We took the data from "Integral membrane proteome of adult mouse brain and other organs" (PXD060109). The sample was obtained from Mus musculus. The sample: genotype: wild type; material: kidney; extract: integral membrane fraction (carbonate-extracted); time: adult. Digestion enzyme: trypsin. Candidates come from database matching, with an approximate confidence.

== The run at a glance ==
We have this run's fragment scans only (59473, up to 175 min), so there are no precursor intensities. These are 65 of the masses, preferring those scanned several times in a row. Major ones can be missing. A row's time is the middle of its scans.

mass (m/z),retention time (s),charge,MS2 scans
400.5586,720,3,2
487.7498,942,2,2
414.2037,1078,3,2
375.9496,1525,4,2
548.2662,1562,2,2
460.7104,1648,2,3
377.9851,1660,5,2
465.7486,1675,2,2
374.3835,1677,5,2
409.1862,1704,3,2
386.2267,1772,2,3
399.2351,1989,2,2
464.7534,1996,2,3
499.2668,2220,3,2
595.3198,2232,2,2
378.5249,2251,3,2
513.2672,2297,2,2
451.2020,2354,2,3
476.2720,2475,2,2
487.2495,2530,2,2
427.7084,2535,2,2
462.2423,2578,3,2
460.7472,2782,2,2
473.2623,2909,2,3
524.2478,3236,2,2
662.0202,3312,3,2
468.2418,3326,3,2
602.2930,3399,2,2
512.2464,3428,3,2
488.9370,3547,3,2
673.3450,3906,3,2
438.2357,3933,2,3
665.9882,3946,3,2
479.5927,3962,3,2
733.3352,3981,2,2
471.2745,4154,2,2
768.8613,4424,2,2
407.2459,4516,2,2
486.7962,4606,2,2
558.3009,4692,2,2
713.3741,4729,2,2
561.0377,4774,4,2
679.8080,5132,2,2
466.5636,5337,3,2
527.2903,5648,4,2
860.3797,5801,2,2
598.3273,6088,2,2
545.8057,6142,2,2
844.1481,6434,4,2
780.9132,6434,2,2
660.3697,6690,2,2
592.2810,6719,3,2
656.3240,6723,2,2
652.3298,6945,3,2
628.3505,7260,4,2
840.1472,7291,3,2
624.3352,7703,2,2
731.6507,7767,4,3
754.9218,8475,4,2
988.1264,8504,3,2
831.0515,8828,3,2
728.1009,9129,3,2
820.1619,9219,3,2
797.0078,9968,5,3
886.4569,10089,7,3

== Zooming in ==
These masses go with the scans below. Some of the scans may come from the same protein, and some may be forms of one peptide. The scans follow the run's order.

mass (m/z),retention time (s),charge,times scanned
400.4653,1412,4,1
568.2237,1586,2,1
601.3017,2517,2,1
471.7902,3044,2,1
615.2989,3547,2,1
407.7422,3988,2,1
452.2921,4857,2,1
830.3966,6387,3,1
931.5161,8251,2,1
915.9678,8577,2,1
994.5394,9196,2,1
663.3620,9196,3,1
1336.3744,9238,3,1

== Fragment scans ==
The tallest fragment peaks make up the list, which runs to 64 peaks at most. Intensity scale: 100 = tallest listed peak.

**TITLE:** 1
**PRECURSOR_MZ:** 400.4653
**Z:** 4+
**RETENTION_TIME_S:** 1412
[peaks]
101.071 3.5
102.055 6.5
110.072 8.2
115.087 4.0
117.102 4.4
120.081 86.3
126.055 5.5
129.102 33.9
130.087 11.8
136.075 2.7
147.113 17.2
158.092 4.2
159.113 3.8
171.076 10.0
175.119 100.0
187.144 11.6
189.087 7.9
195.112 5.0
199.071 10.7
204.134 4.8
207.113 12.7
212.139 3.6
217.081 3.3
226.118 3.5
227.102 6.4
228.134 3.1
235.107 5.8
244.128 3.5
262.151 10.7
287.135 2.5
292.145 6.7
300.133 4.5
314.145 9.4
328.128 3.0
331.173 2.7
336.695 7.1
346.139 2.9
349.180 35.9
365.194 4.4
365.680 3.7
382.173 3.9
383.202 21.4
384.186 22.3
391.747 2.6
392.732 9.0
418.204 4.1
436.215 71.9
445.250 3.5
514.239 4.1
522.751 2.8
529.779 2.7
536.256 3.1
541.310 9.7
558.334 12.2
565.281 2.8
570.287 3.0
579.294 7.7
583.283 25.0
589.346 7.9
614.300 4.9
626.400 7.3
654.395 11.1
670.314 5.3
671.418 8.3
Match: VQTLLQDHKHHDK
Probability: 85%
Assignments:
- Q immonium, 101.07
- H immonium, 110.07
- y1-H2O+, 129.10
- y1-NH3+, 130.09
- y1+, 147.11
- b2+, 228.13
- y2-H2O+, 244.13
- y3-NH3+, 382.17
- y8-NH3++, 514.24
- y8++, 522.75
- y4+, 536.26
- y9-H2O++, 570.29
- y9++, 579.29

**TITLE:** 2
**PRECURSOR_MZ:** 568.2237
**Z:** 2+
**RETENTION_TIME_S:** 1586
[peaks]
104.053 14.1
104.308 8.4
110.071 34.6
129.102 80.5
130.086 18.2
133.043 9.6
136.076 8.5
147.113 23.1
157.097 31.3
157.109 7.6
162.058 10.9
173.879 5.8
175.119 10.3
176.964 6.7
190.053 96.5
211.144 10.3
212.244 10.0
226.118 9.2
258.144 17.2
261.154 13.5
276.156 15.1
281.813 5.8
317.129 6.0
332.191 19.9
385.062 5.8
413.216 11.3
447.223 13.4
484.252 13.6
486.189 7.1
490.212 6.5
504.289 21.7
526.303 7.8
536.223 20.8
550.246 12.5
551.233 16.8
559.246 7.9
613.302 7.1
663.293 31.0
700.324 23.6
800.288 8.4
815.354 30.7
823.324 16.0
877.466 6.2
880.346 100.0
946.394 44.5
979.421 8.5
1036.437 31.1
Match: [Acetyl]-M[Oxidation]MDSEAHEK
Probability: 95%
Assignments:
- M immonium, 104.05
- H immonium, 110.07
- y1-H2O+, 129.10
- y1-NH3+, 130.09
- y1+, 147.11
- a1+, 162.06
- b1+, 190.05
- y2-H2O+, 258.14
- y2+, 276.16
- y3+, 413.22
- y4+, 484.25
- parent-CH4SO++, 536.22
- y6+, 700.32
- y7+, 815.35
- y8+, 946.39

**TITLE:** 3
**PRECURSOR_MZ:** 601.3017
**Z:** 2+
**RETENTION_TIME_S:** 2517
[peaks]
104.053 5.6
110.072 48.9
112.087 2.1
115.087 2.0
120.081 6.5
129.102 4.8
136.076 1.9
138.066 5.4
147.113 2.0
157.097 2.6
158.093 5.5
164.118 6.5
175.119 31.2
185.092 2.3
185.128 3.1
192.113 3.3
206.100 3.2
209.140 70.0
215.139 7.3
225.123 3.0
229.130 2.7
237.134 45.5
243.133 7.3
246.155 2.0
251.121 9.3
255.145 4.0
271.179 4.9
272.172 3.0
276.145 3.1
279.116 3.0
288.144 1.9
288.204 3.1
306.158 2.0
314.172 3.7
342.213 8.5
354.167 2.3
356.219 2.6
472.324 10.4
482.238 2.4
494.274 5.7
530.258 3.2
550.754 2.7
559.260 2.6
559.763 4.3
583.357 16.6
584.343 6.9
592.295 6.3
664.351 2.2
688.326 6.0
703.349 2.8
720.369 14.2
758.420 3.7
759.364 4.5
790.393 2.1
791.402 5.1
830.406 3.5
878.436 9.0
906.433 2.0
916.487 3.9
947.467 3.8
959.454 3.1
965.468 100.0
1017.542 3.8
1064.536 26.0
Match: HVSSAPEFATR
Probability: 95%
Assignments:
- H immonium, 110.07
- R-NH3 immonium, 112.09
- F immonium, 120.08
- y1-NH3+, 158.09
- y1+, 175.12
- a2+, 209.14
- b2+, 237.13
- b3-H2O+, 306.16
- b5+, 482.24
- y4+, 494.27
- parent-H2O++, 592.30
- y6+, 720.37
- y7+, 791.40
- y8+, 878.44
- y9+, 965.47
- y10+, 1064.54

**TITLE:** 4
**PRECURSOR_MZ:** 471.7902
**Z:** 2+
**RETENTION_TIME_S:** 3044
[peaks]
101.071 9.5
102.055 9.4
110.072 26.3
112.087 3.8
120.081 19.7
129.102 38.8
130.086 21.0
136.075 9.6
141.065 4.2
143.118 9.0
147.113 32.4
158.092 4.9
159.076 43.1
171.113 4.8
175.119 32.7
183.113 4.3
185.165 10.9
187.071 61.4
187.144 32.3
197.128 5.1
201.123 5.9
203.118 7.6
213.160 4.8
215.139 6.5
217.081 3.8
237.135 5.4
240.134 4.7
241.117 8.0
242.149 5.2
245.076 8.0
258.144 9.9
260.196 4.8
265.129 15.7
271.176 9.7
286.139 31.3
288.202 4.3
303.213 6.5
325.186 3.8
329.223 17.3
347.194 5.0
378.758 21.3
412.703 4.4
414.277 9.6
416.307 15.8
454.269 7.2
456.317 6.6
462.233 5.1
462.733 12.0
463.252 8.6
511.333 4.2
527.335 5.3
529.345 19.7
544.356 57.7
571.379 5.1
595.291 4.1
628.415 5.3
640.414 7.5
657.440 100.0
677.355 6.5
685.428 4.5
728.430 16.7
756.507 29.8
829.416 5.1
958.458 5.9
Match: DAVLQLRK
Probability: 99%
Assignments:
- Q immonium, 101.07
- R-NH3 immonium, 112.09
- y1-H2O+, 129.10
- y1-NH3+, 130.09
- int AV-CO, 143.12
- y1+, 147.11
- a2+, 159.08
- int AV, 171.11
- int VL-CO, 185.17
- b2+, 187.07
- int VL, 213.16
- int LQ, 242.15
- a3+, 258.14
- b3+, 286.14
- y2+, 303.21
- y5++, 329.22
- y6++, 378.76
- y7++, 414.28
- int LQLR, 511.33
- y4+, 544.36
- y5-NH3+, 640.41
- y5+, 657.44
- y6+, 756.51

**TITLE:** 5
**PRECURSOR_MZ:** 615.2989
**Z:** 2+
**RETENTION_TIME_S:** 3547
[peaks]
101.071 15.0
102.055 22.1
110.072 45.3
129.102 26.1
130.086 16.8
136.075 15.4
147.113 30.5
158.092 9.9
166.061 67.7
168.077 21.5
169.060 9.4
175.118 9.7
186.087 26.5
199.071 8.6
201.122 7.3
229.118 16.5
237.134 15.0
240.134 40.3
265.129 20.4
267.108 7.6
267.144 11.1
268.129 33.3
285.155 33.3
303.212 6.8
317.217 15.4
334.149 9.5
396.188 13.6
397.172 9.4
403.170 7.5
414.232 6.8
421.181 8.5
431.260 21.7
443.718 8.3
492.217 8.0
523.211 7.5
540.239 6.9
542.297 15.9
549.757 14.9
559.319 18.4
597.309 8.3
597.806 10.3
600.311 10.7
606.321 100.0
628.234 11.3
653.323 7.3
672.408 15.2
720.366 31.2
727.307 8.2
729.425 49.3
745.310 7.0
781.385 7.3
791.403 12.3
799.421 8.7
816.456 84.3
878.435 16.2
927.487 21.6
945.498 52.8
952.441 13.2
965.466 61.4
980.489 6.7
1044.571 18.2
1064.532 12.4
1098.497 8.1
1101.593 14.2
Relative to scan 3, the neutral mass is about 27.99 Da heavier. Shared peaks include that scan's y1+, y6+, y7+, y8+, y9+ and y10+. Moved by the same mass: that scan's b2+ to 265.13.
Match: [Formyl]-HVSSAPEFATR
Probability: 85%
Assignments:
- E immonium, 102.06
- H immonium, 110.07
- y1-NH3+, 158.09
- b1+, 166.06
- y1+, 175.12
- a2+, 237.13
- b2+, 265.13
- b3-H2O+, 334.15
- b4-H2O+, 421.18
- b5-H2O+, 492.22
- y6+, 720.37
- y7+, 791.40
- y8+, 878.44
- y9+, 965.47
- y10+, 1064.53

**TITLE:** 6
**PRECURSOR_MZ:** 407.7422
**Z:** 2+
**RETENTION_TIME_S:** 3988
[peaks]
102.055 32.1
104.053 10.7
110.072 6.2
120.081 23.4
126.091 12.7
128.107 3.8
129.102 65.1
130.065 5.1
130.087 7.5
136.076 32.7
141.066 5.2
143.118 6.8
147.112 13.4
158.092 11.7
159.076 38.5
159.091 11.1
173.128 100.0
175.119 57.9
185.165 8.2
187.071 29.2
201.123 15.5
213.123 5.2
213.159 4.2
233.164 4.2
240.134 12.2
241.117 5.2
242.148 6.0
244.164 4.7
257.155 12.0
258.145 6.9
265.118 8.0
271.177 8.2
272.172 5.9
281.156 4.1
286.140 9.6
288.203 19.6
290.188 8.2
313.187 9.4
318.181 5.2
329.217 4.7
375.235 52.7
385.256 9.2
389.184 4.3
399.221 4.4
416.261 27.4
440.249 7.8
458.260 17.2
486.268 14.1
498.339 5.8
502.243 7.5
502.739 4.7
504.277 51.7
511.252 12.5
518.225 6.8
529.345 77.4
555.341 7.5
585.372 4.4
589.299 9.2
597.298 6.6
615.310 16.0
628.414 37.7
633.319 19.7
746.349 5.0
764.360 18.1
Against scan 4, the neutral mass is about 128.10 Da lighter. Recurring here: that scan's b2+ and b3+. Shifted by that mass: that scan's y2+ to 175.12 (y1+ here), y4+ to 416.26 (y3+ here), y5+ to 529.35 (y4+ here), y6+ to 628.41 (y5+ here).
Match: DAVLQLR
Probability: 98%
Assignments:
- y1-NH3+, 158.09
- a2+, 159.08
- y1+, 175.12
- b2+, 187.07
- a3+, 258.15
- y2-NH3+, 271.18
- b3+, 286.14
- y2+, 288.20
- b4+, 399.22
- y3+, 416.26
- y4+, 529.35
- y5+, 628.41
Probable co-eluting peptide: SLKEMEESIR, charge 3, m/z 407.88; its peaks: b2+ 201.12, b3+ 329.22, y3+ 375.24, b4+ 458.26, y4+ 504.28, b5+ 589.30, y5+ 633.32, y6+ 764.36

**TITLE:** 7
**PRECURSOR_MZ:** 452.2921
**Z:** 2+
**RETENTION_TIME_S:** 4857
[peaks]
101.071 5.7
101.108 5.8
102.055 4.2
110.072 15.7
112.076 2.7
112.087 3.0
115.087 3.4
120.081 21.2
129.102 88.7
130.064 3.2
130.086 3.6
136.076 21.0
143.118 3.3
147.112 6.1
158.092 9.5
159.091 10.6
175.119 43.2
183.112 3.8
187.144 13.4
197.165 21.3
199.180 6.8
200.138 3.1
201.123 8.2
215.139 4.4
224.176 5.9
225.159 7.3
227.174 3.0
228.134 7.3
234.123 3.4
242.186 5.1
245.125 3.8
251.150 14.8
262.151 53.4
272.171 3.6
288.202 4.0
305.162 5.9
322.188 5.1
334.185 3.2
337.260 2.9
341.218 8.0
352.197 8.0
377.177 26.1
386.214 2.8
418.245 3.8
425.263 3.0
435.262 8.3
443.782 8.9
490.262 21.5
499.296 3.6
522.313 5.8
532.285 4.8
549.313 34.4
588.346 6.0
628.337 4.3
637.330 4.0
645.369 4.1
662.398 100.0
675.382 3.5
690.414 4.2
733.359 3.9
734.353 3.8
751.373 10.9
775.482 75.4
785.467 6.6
Match: KLINLFR
Probability: 99%
Assignments:
- a1+, 101.11
- R-NH3 immonium, 112.09
- F immonium, 120.08
- y1-NH3+, 158.09
- y1+, 175.12
- int LI-CO, 199.18
- int IN-CO, 200.14
- b2-H2O+, 224.18
- b2-NH3+, 225.16
- int LI, 227.17
- int IN, 228.13
- b2+, 242.19
- y2-NH3+, 305.16
- y2+, 322.19
- b3-H2O+, 337.26
- int LIN, 341.22
- y3-NH3+, 418.25
- parent-NH3++, 443.78
- y4-NH3+, 532.29
- y4+, 549.31
- y5-NH3+, 645.37
- y5+, 662.40
- y6+, 775.48

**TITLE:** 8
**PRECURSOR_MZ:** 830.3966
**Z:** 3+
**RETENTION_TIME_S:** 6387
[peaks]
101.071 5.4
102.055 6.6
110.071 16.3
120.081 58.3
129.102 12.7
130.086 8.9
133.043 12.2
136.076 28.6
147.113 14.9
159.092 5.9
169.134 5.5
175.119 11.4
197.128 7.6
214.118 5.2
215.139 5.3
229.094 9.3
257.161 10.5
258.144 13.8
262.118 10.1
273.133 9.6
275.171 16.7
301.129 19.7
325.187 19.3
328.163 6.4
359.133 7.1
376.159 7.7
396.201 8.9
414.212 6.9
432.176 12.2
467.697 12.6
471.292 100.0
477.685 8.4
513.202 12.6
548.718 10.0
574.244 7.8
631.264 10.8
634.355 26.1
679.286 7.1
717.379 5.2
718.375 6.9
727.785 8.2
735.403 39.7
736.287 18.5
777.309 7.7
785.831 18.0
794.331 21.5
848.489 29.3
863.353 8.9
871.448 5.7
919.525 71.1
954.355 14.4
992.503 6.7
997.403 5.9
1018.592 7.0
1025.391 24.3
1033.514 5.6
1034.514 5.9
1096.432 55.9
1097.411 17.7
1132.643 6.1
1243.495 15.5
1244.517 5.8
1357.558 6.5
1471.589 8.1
Match: HYLC[Carbamidomethyl]GYC[Carbamidomethyl]AAFNNVAITYPVQK
Probability: 99%
Assignments:
- Q immonium, 101.07
- H immonium, 110.07
- F immonium, 120.08
- y1-H2O+, 129.10
- y1-NH3+, 130.09
- C(cam) immonium, 133.04
- Y immonium, 136.08
- y1+, 147.11
- int PV-CO, 169.13
- int PV, 197.13
- int NV, 214.12
- int IT, 215.14
- int NN, 229.09
- y2-H2O+, 257.16
- y2-NH3+, 258.14
- int FN, 262.12
- a2+, 273.13
- y2+, 275.17
- b2+, 301.13
- int PVQ, 325.19
- int NNV, 328.16
- int FNN, 376.16
- b3-H2O+, 396.20
- b3+, 414.21
- y4+, 471.29
- b7++, 477.69
- b8++, 513.20
- b9++, 548.72
- b4+, 574.24
- b5+, 631.26
- y5+, 634.36
- y6-NH3+, 718.38
- b12-NH3++, 727.79
- y6+, 735.40
- b13-NH3++, 777.31
- b13++, 785.83
- b6+, 794.33
- y7+, 848.49
- y8+, 919.53
- b7+, 954.36
- a8+, 997.40
- y9+, 1018.59
- b8+, 1025.39
- b9+, 1096.43
- y10+, 1132.64
- b10+, 1243.50
- b11+, 1357.56
- b12+, 1471.59

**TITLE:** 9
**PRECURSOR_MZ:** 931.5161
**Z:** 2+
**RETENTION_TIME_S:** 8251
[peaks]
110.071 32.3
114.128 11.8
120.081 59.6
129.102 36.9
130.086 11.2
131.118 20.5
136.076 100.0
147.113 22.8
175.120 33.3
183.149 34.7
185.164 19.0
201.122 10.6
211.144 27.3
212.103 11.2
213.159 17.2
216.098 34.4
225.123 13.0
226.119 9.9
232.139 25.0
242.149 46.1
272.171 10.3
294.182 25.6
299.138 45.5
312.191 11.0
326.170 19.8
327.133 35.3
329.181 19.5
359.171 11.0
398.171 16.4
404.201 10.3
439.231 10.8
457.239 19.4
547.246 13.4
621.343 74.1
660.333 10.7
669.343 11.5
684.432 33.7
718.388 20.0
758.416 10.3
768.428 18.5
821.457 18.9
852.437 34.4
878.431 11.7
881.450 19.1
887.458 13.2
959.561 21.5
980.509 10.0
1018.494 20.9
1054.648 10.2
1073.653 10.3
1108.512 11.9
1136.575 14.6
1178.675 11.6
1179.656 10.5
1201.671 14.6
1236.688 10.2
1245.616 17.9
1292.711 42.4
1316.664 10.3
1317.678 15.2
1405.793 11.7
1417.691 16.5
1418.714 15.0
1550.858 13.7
Match: IQSQIGGPFLSLPMVFK
Probability: 99%
Assignments:
- F immonium, 120.08
- y1-H2O+, 129.10
- y1-NH3+, 130.09
- y1+, 147.11
- int GGP, 212.10
- b2-NH3+, 225.12
- b2+, 242.15
- y2+, 294.18
- b3+, 329.18
- int GGPF, 359.17
- b4-H2O+, 439.23
- b4+, 457.24
- y5+, 621.34
- y14-H2O++, 758.42
- y7+, 821.46
- y10+, 1178.68
- y12+, 1292.71
- y13+, 1405.79
- b15-H2O+, 1550.86

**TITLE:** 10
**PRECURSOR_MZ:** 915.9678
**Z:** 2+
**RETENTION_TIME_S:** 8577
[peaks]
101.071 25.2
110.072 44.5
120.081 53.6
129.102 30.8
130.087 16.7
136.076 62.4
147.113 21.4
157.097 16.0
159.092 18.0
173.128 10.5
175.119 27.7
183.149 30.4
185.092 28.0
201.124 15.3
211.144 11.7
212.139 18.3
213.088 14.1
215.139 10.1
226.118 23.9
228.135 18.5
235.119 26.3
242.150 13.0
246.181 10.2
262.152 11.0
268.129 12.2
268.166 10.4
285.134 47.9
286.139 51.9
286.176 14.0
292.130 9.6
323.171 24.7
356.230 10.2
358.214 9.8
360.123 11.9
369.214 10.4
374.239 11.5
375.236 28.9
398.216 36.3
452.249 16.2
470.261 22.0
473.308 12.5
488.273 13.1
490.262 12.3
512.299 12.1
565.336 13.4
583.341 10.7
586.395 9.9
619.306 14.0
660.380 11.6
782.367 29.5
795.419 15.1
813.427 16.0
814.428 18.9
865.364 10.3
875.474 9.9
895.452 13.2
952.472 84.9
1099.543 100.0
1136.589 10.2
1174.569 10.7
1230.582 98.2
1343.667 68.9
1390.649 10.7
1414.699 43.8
Match: TTTLALMFGLYEDLSR
Probability: 99%
Assignments:
- F immonium, 120.08
- Y immonium, 136.08
- int LS-CO, 173.13
- y1+, 175.12
- b2-H2O+, 185.09
- int LS, 201.12
- int TL, 215.14
- y2+, 262.15
- int TLA-H2O, 268.17
- b3-H2O+, 286.14
- int TLA, 286.18
- y3-NH3+, 358.21
- y3+, 375.24
- b5-H2O+, 470.26
- b5+, 488.27
- y4+, 490.26
- b6-H2O+, 583.34
- y5+, 619.31
- y6+, 782.37
- y7+, 895.45
- y8+, 952.47
- y9+, 1099.54
- y10+, 1230.58
- y11+, 1343.67
- y12+, 1414.70

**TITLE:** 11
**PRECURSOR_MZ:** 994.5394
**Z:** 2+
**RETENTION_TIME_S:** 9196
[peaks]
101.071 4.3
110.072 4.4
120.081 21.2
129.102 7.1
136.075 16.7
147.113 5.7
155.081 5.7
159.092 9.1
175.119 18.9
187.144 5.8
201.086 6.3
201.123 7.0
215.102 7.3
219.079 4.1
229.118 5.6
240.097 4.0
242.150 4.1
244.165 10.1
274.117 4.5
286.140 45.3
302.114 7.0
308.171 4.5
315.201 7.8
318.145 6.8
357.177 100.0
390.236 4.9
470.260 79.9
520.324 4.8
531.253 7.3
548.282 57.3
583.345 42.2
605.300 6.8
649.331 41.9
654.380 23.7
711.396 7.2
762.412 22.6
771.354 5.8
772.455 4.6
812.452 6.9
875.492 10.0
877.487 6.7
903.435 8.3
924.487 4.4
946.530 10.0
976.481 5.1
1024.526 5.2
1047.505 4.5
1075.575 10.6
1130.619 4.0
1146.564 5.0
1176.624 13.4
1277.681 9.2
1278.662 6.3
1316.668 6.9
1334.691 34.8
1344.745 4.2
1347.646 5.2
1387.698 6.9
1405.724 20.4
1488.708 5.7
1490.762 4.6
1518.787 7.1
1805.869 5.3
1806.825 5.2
Match: [Formyl]-SVAALLAGTTEAILTPFER
Probability: 90%
Assignments:
- F immonium, 120.08
- y1+, 175.12
- int EA, 201.09
- b2+, 215.10
- int VAA, 242.15
- b3+, 286.14
- b4+, 357.18
- b5+, 470.26
- y4-NH3+, 531.25
- y4+, 548.28
- b6+, 583.35
- y5+, 649.33
- b7+, 654.38
- b8+, 711.40
- y6+, 762.41
- b9+, 812.45
- y7+, 875.49
- y8+, 946.53
- b11-H2O+, 1024.53
- y9+, 1075.58
- y10+, 1176.62
- y11+, 1277.68
- y12-H2O+, 1316.67
- y12+, 1334.69
- y13+, 1405.72

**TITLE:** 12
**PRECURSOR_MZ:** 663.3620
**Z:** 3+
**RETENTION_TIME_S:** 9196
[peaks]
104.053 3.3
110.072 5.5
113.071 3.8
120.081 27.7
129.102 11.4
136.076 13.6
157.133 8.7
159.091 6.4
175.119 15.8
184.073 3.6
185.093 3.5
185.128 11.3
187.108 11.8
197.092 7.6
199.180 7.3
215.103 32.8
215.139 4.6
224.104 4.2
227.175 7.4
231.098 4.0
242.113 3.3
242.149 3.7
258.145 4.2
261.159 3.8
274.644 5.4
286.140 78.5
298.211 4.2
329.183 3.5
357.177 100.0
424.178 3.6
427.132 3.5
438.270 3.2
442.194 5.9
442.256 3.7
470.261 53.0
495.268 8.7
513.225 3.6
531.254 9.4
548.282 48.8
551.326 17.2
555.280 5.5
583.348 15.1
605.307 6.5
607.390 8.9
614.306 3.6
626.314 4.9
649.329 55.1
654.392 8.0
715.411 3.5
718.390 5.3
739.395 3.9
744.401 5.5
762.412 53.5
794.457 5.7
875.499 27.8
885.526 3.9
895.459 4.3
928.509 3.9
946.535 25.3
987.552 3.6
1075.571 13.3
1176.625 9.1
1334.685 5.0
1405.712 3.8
Same neutral mass as scan 11, in a different charge state and at about the same time. The peaks in common include that scan's y4+, y5+, y6+, y7+, y8+, y9+, y10+ and y12+.
Match: [Formyl]-SVAALLAGTTEAILTPFER
Probability: 90%
Assignments:
- F immonium, 120.08
- int AL-CO, 157.13
- y1+, 175.12
- int AL, 185.13
- a2+, 187.11
- b2-H2O+, 197.09
- int LL-CO, 199.18
- b2+, 215.10
- int LT, 215.14
- int LL, 227.18
- int TE, 231.10
- int VAA, 242.15
- a3+, 258.15
- y4++, 274.64
- b3+, 286.14
- int ALL, 298.21
- a4+, 329.18
- b4+, 357.18
- b5+, 470.26
- y4-NH3+, 531.25
- y4+, 548.28
- b6+, 583.35
- y5+, 649.33
- y6-H2O+, 744.40
- y6+, 762.41
- y7+, 875.50
- y8+, 946.54
- y9+, 1075.57
- y10+, 1176.63
- y12+, 1334.69

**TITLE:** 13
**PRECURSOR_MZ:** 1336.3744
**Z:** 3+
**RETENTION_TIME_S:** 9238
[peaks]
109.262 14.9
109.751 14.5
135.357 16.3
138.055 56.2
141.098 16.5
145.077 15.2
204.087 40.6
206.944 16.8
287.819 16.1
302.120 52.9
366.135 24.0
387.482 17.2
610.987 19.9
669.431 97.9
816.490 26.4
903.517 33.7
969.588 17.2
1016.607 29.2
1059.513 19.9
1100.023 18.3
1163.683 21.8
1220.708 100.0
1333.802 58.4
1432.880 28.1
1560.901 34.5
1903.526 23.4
Match: ESLPTATTYSAHLVNDFIC[Carbamidomethyl]GGVLGAVLGFLSFPINVVK
Probability: 60%
Assignments:
- y6+, 669.43
- y7+, 816.49
- y8+, 903.52
- y9+, 1016.61
- y10+, 1163.68
- y11+, 1220.71
- y12+, 1333.80
- y13+, 1432.88
- y15+, 1560.90

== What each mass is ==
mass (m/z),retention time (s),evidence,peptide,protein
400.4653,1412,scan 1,VQTLLQDHKHHDK,Slc25a51
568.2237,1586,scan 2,[Acetyl]-M[Oxidation]MDSEAHEK,Slc25a51
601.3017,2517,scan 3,HVSSAPEFATR,Slc25a51
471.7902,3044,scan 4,DAVLQLRK,Slc25a51
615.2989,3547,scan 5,[Formyl]-HVSSAPEFATR,Slc25a51
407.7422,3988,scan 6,DAVLQLR,Slc25a51
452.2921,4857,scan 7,KLINLFR,Slc25a51 (or a close relative)
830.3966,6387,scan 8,HYLC[Carbamidomethyl]GYC[Carbamidomethyl]AAFNNVAITYPVQK,Slc25a51
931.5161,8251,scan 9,IQSQIGGPFLSLPMVFK,Slc25a51
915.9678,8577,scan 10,TTTLALMFGLYEDLSR,Slc25a51
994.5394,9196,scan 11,[Formyl]-SVAALLAGTTEAILTPFER,Slc25a51
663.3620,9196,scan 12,[Formyl]-SVAALLAGTTEAILTPFER,Slc25a51
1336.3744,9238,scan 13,ESLPTATTYSAHLVNDFIC[Carbamidomethyl]GGVLGAVLGFLSFPINVVK (uncertain),"Slc25a51, if the peptide is right"

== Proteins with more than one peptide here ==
- Scans 1, 2, 3, 4, 5, 6, 7, 8, 9, 10, 11 and 12: 10 peptides of Mitochondrial nicotinamide adenine dinucleotide transporter SLC25A51 (Slc25a51, Q5HZI9). These scans cover residues 1-9, 33-53, 67-74, 92-107, 112-154, 240-256 and 265-271 of its 298 residues. 1 of the peptides could also come from a close relative. Scan 13 may belong here too.